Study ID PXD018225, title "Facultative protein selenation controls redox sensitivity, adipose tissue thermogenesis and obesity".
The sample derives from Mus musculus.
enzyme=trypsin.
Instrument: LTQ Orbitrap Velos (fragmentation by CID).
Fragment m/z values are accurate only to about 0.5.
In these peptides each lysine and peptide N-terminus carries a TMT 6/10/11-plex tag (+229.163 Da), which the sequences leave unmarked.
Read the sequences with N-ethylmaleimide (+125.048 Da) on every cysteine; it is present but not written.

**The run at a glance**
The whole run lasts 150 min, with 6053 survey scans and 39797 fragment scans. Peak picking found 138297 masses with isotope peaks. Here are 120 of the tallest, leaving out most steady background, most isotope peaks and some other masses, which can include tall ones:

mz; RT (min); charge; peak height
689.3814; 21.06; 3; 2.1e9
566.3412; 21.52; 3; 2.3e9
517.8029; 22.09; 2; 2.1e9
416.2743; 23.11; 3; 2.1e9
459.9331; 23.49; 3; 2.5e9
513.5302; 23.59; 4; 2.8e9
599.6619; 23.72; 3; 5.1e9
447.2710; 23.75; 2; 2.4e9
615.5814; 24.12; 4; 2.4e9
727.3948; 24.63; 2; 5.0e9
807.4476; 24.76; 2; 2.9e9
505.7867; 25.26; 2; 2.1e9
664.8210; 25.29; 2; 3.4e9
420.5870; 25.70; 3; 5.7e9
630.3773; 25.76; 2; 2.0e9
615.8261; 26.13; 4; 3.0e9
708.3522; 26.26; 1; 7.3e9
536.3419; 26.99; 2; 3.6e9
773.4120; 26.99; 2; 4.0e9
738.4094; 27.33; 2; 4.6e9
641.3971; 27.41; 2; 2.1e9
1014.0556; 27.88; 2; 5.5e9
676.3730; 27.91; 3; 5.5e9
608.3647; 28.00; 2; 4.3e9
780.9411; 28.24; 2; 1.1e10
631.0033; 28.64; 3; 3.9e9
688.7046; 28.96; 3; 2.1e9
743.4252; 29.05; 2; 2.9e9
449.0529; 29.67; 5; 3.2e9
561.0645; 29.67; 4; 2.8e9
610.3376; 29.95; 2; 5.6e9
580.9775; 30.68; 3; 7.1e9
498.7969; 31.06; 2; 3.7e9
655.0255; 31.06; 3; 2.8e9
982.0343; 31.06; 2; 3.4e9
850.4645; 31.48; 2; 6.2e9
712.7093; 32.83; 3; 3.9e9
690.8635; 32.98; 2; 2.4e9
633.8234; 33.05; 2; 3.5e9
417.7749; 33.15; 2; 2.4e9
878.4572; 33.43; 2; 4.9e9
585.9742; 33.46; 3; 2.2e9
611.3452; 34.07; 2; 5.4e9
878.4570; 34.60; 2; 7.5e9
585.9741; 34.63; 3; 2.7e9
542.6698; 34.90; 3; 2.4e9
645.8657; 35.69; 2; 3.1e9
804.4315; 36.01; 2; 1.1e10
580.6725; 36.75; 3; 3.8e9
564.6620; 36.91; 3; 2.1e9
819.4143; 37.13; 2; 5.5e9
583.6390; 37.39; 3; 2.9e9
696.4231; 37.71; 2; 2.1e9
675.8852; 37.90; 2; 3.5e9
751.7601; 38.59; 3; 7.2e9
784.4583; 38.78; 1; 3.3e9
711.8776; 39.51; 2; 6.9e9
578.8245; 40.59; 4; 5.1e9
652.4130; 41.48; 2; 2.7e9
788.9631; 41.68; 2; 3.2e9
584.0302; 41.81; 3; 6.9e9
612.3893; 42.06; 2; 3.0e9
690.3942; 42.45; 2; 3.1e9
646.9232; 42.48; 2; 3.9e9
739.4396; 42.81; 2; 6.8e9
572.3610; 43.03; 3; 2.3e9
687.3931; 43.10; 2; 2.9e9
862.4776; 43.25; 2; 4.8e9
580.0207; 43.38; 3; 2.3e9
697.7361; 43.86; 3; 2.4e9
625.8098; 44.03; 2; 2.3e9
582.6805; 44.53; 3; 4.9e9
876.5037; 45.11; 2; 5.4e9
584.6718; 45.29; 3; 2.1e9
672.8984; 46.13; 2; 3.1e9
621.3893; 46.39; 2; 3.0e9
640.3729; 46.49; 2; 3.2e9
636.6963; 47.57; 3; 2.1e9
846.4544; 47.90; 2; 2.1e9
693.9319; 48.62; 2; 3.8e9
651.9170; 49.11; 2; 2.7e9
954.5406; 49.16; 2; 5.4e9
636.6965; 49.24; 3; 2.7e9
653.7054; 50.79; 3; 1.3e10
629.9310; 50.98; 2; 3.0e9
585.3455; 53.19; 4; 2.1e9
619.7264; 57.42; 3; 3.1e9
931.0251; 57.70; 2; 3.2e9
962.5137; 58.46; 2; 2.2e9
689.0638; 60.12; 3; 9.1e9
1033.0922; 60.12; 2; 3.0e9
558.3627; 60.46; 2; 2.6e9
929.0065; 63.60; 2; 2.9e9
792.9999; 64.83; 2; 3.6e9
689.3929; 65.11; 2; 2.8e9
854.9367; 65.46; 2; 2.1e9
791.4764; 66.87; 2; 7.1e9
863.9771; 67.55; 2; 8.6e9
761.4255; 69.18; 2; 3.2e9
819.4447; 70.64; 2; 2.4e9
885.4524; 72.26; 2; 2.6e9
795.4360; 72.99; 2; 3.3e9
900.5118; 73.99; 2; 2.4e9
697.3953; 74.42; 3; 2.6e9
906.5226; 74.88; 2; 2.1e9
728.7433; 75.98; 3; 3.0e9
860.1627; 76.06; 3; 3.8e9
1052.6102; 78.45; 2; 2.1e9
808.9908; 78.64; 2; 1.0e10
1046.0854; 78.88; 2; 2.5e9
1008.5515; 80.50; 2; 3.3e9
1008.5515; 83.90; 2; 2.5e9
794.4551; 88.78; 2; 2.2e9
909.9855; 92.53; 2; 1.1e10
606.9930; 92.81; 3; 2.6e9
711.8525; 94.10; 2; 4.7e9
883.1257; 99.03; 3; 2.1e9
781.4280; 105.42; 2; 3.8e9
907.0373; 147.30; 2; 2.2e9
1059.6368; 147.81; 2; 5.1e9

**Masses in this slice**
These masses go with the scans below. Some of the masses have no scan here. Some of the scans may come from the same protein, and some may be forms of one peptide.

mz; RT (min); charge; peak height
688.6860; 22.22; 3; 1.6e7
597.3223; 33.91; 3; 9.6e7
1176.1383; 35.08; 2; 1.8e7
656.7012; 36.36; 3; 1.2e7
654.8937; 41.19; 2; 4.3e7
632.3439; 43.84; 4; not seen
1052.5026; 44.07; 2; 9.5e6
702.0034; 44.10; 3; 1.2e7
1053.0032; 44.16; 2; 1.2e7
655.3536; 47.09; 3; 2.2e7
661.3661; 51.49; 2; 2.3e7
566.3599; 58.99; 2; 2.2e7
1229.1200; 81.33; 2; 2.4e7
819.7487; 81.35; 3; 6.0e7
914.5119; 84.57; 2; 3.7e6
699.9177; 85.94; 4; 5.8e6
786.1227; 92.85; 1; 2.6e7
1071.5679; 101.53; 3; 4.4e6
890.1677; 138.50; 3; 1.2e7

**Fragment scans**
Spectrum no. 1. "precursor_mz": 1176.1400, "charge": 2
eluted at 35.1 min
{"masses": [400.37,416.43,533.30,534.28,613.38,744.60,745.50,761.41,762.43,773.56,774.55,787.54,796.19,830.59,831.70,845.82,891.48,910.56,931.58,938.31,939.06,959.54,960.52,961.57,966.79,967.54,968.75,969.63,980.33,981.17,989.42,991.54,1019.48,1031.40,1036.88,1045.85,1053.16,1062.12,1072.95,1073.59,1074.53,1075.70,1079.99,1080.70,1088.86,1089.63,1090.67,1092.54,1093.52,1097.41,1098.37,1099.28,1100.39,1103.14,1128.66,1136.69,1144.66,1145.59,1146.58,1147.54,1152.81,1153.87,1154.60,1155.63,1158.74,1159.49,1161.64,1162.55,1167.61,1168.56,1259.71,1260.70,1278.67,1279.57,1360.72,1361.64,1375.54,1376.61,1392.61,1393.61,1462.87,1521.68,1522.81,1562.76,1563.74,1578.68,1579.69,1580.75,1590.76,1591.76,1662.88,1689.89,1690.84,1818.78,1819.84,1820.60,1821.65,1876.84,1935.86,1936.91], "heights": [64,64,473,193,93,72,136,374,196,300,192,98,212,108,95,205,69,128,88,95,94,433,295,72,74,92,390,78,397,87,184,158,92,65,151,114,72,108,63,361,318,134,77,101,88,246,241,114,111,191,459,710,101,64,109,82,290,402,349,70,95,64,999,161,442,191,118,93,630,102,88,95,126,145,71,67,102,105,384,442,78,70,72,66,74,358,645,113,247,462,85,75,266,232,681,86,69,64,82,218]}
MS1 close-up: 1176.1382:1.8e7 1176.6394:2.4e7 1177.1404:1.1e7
Fragment matches:
m/z 533.30: y5
m/z 534.28: y5 isotope
m/z 745.50: a2
m/z 761.41: y7
m/z 762.43: y7 isotope
m/z 773.56: b2
m/z 774.55: b2 isotope
m/z 830.59: b3
m/z 931.58: a4
m/z 959.54: b4
m/z 960.52: b4 isotope
m/z 968.75: y16 2+
m/z 991.54: y9
m/z 1073.59: b5
m/z 1092.54: y10
m/z 1144.66: a6
m/z 1154.60: b6-H2O
m/z 1259.71: b7
m/z 1278.67: y12
m/z 1360.72: b8
m/z 1361.64: b8 isotope
m/z 1392.61: y13
m/z 1521.68: y14
m/z 1522.81: y14 isotope
m/z 1562.76: a10
m/z 1578.68: y15
m/z 1590.76: b10
m/z 1689.89: b11
m/z 1935.86: y16
Match: WKGENVSTTEVEGTLSR, probability 99%

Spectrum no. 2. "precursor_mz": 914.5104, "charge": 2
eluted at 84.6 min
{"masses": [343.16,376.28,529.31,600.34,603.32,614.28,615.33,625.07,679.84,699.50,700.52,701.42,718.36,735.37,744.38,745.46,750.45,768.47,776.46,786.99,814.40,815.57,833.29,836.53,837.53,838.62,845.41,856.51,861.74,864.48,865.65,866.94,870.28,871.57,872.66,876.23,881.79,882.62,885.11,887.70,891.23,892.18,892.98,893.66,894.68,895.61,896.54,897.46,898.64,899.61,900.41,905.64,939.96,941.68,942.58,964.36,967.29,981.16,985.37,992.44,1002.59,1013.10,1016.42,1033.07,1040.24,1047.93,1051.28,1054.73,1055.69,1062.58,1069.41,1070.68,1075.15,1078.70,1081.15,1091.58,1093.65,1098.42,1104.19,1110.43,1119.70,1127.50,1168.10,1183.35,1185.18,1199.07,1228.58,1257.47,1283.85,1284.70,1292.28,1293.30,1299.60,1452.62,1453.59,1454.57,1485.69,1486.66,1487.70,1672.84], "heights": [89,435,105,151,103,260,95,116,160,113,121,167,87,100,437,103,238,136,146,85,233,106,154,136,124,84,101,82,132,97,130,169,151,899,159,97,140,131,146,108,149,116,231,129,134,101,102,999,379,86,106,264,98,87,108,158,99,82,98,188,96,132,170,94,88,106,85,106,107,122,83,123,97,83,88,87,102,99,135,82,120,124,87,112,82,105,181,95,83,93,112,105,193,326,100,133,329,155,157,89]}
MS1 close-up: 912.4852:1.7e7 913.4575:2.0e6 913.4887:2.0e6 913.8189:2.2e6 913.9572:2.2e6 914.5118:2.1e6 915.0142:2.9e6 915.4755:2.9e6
Fragment matches:
m/z 343.16: b1
m/z 376.28: y1
m/z 529.31: b2
m/z 600.34: b3
m/z 701.42: b4
m/z 718.36: y4-NH3
m/z 735.37: y4
m/z 836.53: y5
m/z 864.48: b5
m/z 905.64: p-H2O 2+
m/z 992.44: b6
m/z 1093.65: b7
m/z 1127.50: y7
m/z 1228.58: y8
m/z 1299.60: y9
m/z 1452.62: b10
m/z 1453.59: b10 isotope
m/z 1485.69: y10
m/z 1486.66: y10 isotope
Match: IWATYQTMLDK, probability 99%

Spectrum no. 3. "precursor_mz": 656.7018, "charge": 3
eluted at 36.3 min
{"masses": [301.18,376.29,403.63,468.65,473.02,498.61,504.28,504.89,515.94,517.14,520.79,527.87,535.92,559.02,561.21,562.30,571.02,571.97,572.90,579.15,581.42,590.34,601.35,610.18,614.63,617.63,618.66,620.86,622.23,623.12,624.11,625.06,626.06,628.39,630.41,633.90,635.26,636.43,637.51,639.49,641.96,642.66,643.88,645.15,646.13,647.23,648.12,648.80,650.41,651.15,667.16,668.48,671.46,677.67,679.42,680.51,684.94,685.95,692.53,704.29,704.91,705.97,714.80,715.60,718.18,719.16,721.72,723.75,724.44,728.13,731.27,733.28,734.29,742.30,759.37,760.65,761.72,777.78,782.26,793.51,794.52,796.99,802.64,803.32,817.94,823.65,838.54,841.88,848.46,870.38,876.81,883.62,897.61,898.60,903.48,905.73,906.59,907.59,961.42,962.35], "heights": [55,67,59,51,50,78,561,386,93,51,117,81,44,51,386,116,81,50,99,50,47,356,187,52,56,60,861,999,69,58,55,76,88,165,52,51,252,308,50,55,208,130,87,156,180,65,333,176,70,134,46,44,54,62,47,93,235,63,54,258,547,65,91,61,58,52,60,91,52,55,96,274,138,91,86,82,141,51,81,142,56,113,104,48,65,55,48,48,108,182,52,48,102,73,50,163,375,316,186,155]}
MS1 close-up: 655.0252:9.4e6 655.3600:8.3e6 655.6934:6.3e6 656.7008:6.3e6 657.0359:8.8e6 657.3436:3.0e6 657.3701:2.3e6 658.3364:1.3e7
Fragment matches:
m/z 504.28: b5 2+
m/z 561.21: y5
m/z 562.30: y5 isotope
m/z 618.66: b7 2+
m/z 704.29: b9 2+
m/z 733.28: y7
m/z 848.46: y8
m/z 897.61: b13 2+
m/z 961.42: y9
Match: FKASDLDGDLTATR, probability 95%

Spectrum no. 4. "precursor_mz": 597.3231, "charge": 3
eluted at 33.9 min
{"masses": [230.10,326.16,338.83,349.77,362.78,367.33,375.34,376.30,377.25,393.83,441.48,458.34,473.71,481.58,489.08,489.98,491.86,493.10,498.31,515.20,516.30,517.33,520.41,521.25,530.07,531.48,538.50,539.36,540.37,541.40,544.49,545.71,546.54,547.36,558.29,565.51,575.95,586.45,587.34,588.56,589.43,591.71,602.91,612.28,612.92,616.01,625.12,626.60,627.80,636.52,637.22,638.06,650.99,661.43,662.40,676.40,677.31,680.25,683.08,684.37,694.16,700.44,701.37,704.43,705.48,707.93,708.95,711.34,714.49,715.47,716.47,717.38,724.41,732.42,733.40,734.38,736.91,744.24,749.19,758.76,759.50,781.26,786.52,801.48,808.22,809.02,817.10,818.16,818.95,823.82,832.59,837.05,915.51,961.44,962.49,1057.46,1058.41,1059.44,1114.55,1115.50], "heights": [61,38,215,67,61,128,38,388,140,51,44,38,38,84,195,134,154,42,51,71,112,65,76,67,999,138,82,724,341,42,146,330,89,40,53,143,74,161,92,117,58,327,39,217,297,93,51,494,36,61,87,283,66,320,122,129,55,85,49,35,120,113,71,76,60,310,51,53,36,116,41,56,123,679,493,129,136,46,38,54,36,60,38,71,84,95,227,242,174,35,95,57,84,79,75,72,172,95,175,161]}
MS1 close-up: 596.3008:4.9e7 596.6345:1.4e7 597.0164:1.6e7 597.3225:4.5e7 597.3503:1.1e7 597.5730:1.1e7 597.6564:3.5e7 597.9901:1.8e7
Fragment matches:
m/z 338.83: y3 2+
m/z 376.30: y1
m/z 481.58: y5 2+
m/z 530.07: y6 2+
m/z 539.36: y2
m/z 540.37: y2 isotope
m/z 565.51: y7 2+
m/z 591.71: p-H2O 3+
m/z 626.60: b9 2+
m/z 650.99: y9 2+
m/z 661.43: b4
m/z 662.40: b4 isotope
m/z 676.40: y3
m/z 677.31: y3 isotope
m/z 732.42: b5
m/z 733.40: y4
m/z 734.38: y4 isotope
m/z 961.44: y5
m/z 1057.46: b7
m/z 1058.41: y6
m/z 1059.44: y6 isotope
m/z 1114.55: b8
Match: FLGNAPCGHYK, probability 99%

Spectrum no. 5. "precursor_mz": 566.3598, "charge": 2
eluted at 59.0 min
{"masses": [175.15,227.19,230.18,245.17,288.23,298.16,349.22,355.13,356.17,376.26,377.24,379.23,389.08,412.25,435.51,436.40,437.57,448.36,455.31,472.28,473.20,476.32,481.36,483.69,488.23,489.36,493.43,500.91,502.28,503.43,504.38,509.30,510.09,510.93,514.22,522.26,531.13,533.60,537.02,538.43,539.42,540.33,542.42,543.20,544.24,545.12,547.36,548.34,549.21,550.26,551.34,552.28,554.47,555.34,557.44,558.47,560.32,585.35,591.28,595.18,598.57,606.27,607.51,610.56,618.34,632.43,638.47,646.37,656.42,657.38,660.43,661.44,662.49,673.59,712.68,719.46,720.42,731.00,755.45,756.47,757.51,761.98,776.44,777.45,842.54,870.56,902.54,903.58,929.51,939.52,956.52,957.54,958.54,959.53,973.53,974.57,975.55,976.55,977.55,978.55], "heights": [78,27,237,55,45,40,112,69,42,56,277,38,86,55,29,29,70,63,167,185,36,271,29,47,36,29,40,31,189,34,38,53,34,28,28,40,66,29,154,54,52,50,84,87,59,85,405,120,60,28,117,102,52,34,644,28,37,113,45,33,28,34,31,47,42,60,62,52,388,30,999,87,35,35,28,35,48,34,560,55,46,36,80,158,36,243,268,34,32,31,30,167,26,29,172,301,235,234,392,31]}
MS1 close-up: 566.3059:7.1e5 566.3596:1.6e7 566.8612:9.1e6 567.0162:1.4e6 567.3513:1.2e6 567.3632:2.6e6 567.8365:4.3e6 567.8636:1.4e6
Fragment matches:
m/z 175.15: y1
m/z 245.17: y2-NH3
m/z 349.22: a1
m/z 377.24: b1
m/z 448.36: a2
m/z 455.31: y4-NH3
m/z 472.28: y4
m/z 473.20: y4 isotope
m/z 476.32: b2
m/z 547.36: b3
m/z 548.34: b3 isotope
m/z 557.44: p-H2O 2+
m/z 585.35: y5
m/z 638.47: y6-H2O
m/z 656.42: y6
m/z 657.38: y6 isotope
m/z 660.43: b4
m/z 661.44: b4 isotope
m/z 755.45: y7
m/z 756.47: y7 isotope
m/z 757.51: b5
m/z 870.56: b6
m/z 939.52: b7-H2O
m/z 957.54: b7
m/z 958.54: b7 isotope
Match: FVALPLSR, probability 99%

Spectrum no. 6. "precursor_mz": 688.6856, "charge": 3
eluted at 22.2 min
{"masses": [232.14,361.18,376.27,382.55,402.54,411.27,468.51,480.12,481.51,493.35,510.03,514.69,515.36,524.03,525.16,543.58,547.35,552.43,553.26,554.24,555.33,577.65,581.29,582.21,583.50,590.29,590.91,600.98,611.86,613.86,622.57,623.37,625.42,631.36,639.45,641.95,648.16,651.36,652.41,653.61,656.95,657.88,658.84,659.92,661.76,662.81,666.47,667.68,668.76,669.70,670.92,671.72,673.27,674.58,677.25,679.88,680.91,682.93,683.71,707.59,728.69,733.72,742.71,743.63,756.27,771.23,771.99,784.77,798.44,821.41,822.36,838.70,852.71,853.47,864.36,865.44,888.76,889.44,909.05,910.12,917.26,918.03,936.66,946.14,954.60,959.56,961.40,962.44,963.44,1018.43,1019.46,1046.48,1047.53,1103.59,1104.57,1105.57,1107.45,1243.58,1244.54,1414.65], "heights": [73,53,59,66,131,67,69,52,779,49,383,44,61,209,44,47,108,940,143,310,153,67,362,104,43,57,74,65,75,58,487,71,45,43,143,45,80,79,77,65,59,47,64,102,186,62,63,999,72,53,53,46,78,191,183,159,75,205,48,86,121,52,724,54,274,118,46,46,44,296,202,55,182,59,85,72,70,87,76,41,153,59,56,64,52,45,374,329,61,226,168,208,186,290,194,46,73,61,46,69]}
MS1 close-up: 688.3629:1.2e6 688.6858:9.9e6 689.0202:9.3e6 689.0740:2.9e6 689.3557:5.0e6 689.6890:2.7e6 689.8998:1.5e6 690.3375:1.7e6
Fragment matches:
m/z 232.14: y2
m/z 361.18: y3
m/z 481.51: y9 2+
m/z 510.03: y10 2+
m/z 524.03: b9 2+ or y4
m/z 552.43: b10 2+
m/z 554.24: b4
m/z 555.33: b4 isotope
m/z 581.29: y5
m/z 582.21: y5 isotope
m/z 622.57: y12 2+
m/z 651.36: b5
m/z 677.25: y6-NH3 or b13-H2O 2+
m/z 682.93: p-H2O 3+
m/z 707.59: y14 2+
m/z 742.71: b14 2+
m/z 756.27: y15 2+
m/z 771.23: b15 2+
m/z 821.41: b7
m/z 822.36: b7 isotope
m/z 852.71: b16 2+
m/z 864.36: y8
m/z 889.44: y18 2+
m/z 917.26: b17 2+
m/z 961.40: y9
m/z 1018.43: y10
m/z 1019.46: y10 isotope
m/z 1046.48: b9
m/z 1103.59: b10
m/z 1104.57: b10 isotope
m/z 1243.58: y12
m/z 1244.54: y12 isotope
Match: GPP[Oxidation]GPP[Oxidation]GPQGPP[Oxidation]GIGYEGR, probability 65%

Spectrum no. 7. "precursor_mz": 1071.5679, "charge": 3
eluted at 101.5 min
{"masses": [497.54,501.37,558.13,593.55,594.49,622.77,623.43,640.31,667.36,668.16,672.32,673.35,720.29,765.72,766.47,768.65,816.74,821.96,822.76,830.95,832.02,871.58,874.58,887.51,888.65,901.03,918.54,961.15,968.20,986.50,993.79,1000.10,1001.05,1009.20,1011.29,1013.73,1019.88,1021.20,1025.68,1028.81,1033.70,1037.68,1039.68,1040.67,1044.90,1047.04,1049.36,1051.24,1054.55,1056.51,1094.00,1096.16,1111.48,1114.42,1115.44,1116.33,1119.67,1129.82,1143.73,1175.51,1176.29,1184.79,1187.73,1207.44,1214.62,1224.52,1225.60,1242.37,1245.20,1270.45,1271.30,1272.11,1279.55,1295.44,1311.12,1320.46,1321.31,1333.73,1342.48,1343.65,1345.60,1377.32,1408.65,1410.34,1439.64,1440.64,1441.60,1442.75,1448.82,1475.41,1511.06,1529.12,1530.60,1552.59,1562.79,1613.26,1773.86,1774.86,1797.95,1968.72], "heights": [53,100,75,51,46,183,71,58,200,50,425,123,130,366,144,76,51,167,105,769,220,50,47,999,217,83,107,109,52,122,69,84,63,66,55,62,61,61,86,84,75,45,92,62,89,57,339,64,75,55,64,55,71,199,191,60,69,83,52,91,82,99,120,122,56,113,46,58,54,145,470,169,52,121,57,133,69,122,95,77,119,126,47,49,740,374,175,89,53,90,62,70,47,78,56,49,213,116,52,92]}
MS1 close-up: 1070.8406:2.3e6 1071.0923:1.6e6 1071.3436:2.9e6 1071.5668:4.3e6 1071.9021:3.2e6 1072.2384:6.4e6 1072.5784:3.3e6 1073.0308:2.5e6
Fragment matches:
m/z 501.37: b5 2+
m/z 622.77: b7 2+
m/z 672.32: y6
m/z 673.35: y6 isotope
m/z 720.29: y12 2+
m/z 765.72: b9 2+
m/z 830.95: b10 2+
m/z 887.51: b11 2+
m/z 986.50: y8
m/z 1000.10: b13 2+
m/z 1049.36: b14 2+
m/z 1111.48: b6-H2O
m/z 1114.42: b15 2+
m/z 1129.82: b6
m/z 1207.44: b16 2+
m/z 1214.62: y10
m/z 1271.30: b17 2+
m/z 1342.48: y11
m/z 1439.64: y12
m/z 1440.64: y12 isotope
m/z 1552.59: y13
m/z 1773.86: b11
m/z 1774.86: b11 isotope
m/z 1968.72: y16
Match: EKLGDQDVWMLPQVEWQPGETLR, probability 99%

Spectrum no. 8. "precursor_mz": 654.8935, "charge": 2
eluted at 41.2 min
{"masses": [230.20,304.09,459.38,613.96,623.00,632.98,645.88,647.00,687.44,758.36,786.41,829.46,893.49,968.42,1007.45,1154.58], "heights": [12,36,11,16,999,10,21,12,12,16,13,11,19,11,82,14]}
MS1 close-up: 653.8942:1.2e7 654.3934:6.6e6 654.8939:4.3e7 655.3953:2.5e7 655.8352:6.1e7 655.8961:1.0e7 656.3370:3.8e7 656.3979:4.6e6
Fragment matches:
m/z 645.88: p-H2O 2+
m/z 687.44: b4
m/z 786.41: b5
Match: WGTLVM[Oxidation]K, probability 90%

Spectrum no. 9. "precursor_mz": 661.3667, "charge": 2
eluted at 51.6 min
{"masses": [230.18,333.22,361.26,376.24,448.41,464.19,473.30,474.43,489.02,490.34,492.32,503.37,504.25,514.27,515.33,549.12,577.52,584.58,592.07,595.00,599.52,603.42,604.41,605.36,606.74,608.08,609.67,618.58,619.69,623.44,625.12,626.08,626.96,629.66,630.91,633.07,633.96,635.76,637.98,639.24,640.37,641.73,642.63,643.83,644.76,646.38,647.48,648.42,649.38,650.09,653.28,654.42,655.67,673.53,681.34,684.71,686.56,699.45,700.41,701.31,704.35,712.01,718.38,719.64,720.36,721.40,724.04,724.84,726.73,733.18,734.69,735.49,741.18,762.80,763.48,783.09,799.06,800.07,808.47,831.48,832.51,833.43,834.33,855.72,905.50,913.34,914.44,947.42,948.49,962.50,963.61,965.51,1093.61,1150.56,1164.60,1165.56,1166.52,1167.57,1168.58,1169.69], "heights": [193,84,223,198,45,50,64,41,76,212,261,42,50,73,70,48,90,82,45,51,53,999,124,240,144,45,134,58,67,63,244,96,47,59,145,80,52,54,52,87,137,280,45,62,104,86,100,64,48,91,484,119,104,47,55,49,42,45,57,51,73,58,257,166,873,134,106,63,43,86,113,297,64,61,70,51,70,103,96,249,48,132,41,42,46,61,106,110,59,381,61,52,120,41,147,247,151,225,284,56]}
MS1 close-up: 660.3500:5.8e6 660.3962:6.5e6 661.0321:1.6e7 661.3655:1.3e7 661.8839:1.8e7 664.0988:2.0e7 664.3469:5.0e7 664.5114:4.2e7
Fragment matches:
m/z 376.24: y1
m/z 490.34: b2
m/z 604.41: y3 or b3
m/z 653.28: p-NH3 2+
m/z 718.38: b4 or y4
m/z 831.48: b5
Match: EMNNLDK, probability 80%

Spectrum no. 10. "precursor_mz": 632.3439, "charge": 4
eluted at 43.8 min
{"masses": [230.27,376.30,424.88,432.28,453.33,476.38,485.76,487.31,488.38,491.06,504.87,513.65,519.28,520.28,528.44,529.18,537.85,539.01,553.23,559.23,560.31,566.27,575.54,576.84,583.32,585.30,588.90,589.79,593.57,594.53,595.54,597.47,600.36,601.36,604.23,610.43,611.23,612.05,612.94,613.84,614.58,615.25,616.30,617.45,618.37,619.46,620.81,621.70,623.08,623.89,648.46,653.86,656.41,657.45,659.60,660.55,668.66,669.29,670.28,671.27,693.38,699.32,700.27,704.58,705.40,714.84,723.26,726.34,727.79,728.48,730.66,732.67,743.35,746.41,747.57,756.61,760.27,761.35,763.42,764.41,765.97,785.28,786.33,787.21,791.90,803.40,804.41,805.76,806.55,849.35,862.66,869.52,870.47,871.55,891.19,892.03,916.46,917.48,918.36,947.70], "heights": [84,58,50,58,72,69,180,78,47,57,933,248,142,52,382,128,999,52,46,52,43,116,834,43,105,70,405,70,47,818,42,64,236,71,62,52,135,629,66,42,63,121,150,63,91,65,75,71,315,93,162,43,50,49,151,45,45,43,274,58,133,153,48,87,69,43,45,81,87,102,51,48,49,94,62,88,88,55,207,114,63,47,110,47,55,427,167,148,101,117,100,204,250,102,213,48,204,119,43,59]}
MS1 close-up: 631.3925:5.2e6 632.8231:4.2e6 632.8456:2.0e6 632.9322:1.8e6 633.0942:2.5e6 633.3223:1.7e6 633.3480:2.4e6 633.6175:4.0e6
Fragment matches:
m/z 432.28: y4
m/z 519.28: y5
m/z 520.28: y5 isotope
m/z 537.85: b12 3+
m/z 575.54: b13 3+
m/z 588.90: y17 3+
m/z 594.53: b14 3+
m/z 615.25: y6-H2O
m/z 616.30: b3-H2O or y6-NH3
m/z 659.60: b9 2+
m/z 727.79: b10 2+
m/z 746.41: y7
m/z 756.61: b11 2+
m/z 763.42: b4
m/z 764.41: b4 isotope
m/z 803.40: y8
m/z 804.41: y8 isotope
m/z 862.66: b13 2+
m/z 891.19: b14 2+
m/z 916.46: y9
m/z 917.48: y9 isotope
Match: QFEEPRPGFHGVLGINSVTGR, probability 99%

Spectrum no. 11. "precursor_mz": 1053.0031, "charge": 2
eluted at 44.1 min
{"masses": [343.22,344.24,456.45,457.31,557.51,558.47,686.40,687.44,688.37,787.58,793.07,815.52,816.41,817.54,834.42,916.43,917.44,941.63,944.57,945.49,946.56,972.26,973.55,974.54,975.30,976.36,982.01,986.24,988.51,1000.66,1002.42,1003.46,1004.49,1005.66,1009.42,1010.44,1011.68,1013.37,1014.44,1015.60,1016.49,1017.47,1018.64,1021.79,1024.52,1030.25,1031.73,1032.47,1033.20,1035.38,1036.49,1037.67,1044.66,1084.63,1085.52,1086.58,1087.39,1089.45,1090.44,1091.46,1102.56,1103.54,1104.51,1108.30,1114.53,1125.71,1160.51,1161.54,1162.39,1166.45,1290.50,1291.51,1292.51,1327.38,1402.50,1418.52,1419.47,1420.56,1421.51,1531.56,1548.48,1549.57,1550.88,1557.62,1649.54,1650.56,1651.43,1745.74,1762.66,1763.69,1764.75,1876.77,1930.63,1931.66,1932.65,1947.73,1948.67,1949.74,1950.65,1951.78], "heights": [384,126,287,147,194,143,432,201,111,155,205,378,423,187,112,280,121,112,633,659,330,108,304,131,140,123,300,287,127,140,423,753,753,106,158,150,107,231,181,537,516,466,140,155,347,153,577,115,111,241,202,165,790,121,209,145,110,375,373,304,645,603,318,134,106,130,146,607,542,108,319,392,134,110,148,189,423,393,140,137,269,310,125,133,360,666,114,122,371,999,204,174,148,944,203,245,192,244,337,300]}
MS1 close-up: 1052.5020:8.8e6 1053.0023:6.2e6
Fragment matches:
m/z 343.22: b1
m/z 456.45: b2
m/z 557.51: b3
m/z 686.40: b4
m/z 687.44: b4 isotope
m/z 787.58: a5
m/z 815.52: b5
m/z 944.57: b6
m/z 1003.46: y7
m/z 1015.60: b7
m/z 1084.63: b8-H2O
m/z 1090.44: y8
m/z 1091.46: y8 isotope
m/z 1102.56: b8
m/z 1161.54: y9
m/z 1162.39: y9 isotope
m/z 1290.50: y10
m/z 1419.47: y11
m/z 1420.56: y11 isotope
m/z 1649.54: y13
m/z 1745.74: y14-NH3
m/z 1762.66: y14
Match: ILTEEEASPQCQ[Deamidated]MDR, probability 80%; or ILTEEEASPQ[Deamidated]CQMDR, probability 10%

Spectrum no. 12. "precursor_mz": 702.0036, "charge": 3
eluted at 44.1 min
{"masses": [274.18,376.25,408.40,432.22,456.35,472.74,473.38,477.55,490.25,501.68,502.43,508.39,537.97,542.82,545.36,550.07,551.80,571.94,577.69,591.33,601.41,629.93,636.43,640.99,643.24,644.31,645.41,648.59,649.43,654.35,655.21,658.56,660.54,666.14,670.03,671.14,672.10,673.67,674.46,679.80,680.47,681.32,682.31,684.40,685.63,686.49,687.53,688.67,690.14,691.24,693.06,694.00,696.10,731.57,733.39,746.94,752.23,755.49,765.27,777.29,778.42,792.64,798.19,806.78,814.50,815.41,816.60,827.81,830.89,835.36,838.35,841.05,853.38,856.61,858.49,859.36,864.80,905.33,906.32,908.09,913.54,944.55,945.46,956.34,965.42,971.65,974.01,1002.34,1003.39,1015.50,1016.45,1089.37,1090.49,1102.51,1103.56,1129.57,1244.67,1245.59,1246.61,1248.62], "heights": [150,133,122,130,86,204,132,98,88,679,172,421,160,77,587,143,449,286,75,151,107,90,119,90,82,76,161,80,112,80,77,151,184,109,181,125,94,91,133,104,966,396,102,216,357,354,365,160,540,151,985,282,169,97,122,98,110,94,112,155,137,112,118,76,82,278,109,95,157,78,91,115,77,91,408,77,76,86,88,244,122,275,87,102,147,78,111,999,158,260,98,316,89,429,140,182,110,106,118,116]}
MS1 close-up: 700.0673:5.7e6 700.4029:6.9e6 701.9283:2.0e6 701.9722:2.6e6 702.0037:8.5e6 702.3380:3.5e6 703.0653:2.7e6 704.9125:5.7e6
Fragment matches:
m/z 456.35: b2
m/z 501.68: y7 2+
m/z 508.39: b7 2+
m/z 542.82: b8-H2O 2+
m/z 545.36: y8 2+
m/z 551.80: b8 2+
m/z 645.41: y10 2+
m/z 696.10: p-H2O 3+
m/z 777.29: y5
m/z 815.41: b5
m/z 816.60: b5 isotope
m/z 905.33: y6
m/z 908.09: b13 2+
m/z 944.55: b6
m/z 945.46: b6 isotope
m/z 965.42: b14 2+
m/z 1002.34: y7
m/z 1003.39: y7 isotope
m/z 1015.50: b7
m/z 1016.45: b7 isotope
m/z 1089.37: y8
m/z 1090.49: y8 isotope
m/z 1102.51: b8
m/z 1103.56: b8 isotope
Match: ILTEEEASPQCQMDR, probability 99%

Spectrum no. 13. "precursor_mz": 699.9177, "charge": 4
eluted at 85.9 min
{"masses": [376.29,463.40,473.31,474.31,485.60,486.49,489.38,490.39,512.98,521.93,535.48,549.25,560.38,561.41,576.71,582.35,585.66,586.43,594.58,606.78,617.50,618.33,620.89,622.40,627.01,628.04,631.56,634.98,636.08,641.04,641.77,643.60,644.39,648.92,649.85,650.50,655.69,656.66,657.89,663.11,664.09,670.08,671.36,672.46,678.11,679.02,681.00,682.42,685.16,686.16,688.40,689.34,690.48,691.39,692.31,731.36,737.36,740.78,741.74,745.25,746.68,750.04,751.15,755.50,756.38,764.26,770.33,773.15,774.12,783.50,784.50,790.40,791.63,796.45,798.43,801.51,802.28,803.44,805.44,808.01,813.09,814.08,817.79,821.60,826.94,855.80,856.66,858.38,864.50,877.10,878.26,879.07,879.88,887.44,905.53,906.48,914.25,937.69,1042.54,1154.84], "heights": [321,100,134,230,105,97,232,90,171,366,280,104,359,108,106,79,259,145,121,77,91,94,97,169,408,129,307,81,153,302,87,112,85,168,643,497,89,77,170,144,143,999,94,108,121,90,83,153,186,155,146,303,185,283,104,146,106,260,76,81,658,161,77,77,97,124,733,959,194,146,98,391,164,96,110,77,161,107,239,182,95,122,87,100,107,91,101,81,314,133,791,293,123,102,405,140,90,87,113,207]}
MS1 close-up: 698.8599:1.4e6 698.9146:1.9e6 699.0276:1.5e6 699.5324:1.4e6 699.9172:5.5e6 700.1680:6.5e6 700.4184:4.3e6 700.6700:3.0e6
Fragment matches:
m/z 376.29: y1
m/z 489.38: y2
m/z 490.39: y2 isotope
m/z 521.93: y7 2+
m/z 535.48: b8 2+
m/z 560.38: y3
m/z 561.41: y3 isotope
m/z 627.01: y9 2+
m/z 631.56: b15 3+
m/z 641.04: b10-H2O 2+
m/z 649.85: b10 2+
m/z 670.08: b16 3+
m/z 672.46: y4-NH3
m/z 689.34: y4
m/z 746.68: b18 3+
m/z 750.04: y11 2+
m/z 770.33: b19 3+
m/z 773.15: b12 2+
m/z 783.50: b5-NH3
m/z 790.40: y5
m/z 814.08: y12 2+
m/z 821.60: b13 2+
m/z 864.50: y13 2+
m/z 878.26: b14 2+
m/z 905.53: y6
m/z 906.48: y6 isotope
m/z 914.25: y14 2+
m/z 1042.54: y7
m/z 1154.84: b19 2+
Match: RLLTSGIVTQVFPLHDTEALK, probability 99%

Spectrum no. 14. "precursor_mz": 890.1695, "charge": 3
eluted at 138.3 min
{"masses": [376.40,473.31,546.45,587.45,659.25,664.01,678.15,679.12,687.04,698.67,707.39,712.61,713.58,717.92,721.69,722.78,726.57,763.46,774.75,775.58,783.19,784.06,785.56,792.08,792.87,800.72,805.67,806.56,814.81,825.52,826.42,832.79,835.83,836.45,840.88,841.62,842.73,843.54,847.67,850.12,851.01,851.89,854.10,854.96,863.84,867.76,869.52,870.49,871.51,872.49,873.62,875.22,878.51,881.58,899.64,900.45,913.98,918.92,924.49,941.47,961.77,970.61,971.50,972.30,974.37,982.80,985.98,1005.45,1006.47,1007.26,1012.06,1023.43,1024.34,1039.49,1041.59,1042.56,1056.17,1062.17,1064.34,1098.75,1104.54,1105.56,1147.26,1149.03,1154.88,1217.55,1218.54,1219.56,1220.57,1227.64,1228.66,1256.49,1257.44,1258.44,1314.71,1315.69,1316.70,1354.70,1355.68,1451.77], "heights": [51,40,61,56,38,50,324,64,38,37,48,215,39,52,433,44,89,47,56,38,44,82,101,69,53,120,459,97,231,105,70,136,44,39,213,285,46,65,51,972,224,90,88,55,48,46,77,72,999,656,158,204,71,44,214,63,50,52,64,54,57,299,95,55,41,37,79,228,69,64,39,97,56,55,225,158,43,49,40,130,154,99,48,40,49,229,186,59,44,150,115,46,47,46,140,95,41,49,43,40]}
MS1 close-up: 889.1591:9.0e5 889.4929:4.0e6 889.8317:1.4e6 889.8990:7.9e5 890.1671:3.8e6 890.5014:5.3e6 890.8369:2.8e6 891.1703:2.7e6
Fragment matches:
m/z 546.45: y3
m/z 587.45: b3
m/z 678.15: b10 2+
m/z 712.61: b11-H2O 2+
m/z 721.69: b11 2+
m/z 726.57: y11 2+
m/z 805.67: b12-H2O 2+
m/z 814.81: b12 2+
m/z 832.79: y13 2+
m/z 840.88: b13-H2O 2+
m/z 850.12: b13 2+
m/z 871.51: y6
m/z 872.49: y6 isotope
m/z 899.64: b14 2+
m/z 970.61: y7
m/z 971.50: y7 isotope
m/z 1005.45: b7 or b16 2+
m/z 1041.59: y8
m/z 1042.56: y8 isotope
m/z 1062.17: b17 2+
m/z 1104.54: b8
m/z 1105.56: b8 isotope
m/z 1147.26: b19 2+
m/z 1217.55: b9
m/z 1218.54: b9 isotope
m/z 1227.64: y9
m/z 1228.66: y9 isotope
m/z 1314.71: y10
m/z 1315.69: y10 isotope
m/z 1354.70: b10
m/z 1355.68: b10 isotope
m/z 1451.77: y11
Match: MLISSEDVLHSWAVPS[Formyl]LGLK, probability 85%

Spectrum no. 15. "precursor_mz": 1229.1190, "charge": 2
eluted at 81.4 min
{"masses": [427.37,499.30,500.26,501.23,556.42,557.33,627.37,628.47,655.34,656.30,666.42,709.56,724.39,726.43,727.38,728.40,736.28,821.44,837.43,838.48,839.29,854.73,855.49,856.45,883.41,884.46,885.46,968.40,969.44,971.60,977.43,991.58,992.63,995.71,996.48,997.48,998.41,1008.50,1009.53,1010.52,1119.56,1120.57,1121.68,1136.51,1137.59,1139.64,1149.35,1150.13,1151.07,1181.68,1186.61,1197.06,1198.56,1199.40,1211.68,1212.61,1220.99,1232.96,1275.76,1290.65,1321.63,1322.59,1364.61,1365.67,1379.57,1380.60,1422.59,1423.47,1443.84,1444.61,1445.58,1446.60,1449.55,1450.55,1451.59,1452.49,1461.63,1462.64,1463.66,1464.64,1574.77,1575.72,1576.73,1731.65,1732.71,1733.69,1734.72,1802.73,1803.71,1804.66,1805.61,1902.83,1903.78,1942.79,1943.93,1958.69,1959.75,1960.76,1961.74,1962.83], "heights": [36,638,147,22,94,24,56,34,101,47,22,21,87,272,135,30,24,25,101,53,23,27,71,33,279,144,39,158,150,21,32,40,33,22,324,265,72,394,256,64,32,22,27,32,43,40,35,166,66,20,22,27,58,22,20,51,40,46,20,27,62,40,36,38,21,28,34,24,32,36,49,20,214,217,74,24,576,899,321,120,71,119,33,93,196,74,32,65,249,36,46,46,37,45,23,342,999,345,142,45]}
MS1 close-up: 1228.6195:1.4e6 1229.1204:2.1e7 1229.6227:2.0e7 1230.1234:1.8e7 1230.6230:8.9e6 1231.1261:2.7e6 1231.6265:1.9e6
Fragment matches:
m/z 427.37: y4-NH3
m/z 499.30: b3
m/z 500.26: b3 isotope
m/z 556.42: b4
m/z 557.33: b4 isotope
m/z 627.37: a5
m/z 655.34: b5
m/z 656.30: b5 isotope
m/z 726.43: y7
m/z 727.38: y7 isotope
m/z 837.43: y8-NH3
m/z 838.48: y8-NH3 isotope
m/z 855.49: a6
m/z 883.41: b6
m/z 884.46: b6 isotope
m/z 968.40: a7
m/z 991.58: y10-NH3
m/z 996.48: b7
m/z 1008.50: y10
m/z 1009.53: y10 isotope
m/z 1119.56: y11-NH3
m/z 1120.57: y11-NH3 isotope
m/z 1136.51: y11
m/z 1321.63: b9
m/z 1322.59: b9 isotope
m/z 1364.61: y12
m/z 1365.67: y12 isotope
m/z 1444.61: y13-NH3
m/z 1449.55: b10
m/z 1450.55: b10 isotope
m/z 1461.63: y13
m/z 1574.77: y14
m/z 1575.72: a12
m/z 1731.65: b13
m/z 1802.73: y15
m/z 1958.69: y17
Match: GPDGVCIPCQPGQPGQLVGR, probability 99%

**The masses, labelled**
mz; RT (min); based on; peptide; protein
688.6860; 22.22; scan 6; GPP[Oxidation]GPP[Oxidation]GPQGPP[Oxidation]GIGYEGR (uncertain); Col18a1, if the peptide is right
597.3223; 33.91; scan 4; FLGNAPCGHYK; Mrpl46
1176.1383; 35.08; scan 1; WKGENVSTTEVEGTLSR; Slc27a4
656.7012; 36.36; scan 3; FKASDLDGDLTATR; Rcn1
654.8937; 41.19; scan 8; WGTLVM[Oxidation]K; Ano10
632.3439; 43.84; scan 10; QFEEPRPGFHGVLGINSVTGR; Ano10
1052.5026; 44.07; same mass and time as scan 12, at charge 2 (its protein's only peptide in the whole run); ILTEEEASPQCQMDR; Nckipsd (rests on one peptide)
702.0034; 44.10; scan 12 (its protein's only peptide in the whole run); ILTEEEASPQCQMDR; Nckipsd (rests on one peptide)
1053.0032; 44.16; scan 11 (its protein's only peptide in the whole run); ILTEEEASPQCQ[Deamidated]MDR (uncertain); Nckipsd (rests on one peptide)
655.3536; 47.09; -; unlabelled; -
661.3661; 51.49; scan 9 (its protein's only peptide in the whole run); EMNNLDK (uncertain); S100a2, if the peptide is right (rests on one peptide)
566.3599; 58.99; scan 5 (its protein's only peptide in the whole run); FVALPLSR; Cers4 (rests on one peptide)
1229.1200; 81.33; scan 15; GPDGVCIPCQPGQPGQLVGR; Slc27a4
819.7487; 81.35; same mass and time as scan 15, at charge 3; GPDGVCIPCQPGQPGQLVGR; Slc27a4
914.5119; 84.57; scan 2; IWATYQTMLDK; Col18a1
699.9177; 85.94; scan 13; RLLTSGIVTQVFPLHDTEALK; Ano10
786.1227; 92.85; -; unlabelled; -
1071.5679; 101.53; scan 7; EKLGDQDVWMLPQVEWQPGETLR; Mrpl46
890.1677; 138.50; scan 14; MLISSEDVLHSWAVPS[Formyl]LGLK; Mtco2

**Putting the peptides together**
- Scans 1 and 15: 2 peptides of Long-chain fatty acid transport protein 4 (Slc27a4, Q91VE0). These scans cover residues 431-450 and 511-527 of its 643 residues.
- Scans 4 and 7: 2 peptides of Large ribosomal subunit protein mL46 (Mrpl46, Q9EQI8). These scans cover residues 161-183 and 202-212 of its 283 residues.
- Scans 8, 10 and 13: 3 peptides of Anoctamin-10 (Ano10, Q8BH79). These scans cover residues 160-180, 272-278 and 280-300 of its 659 residues.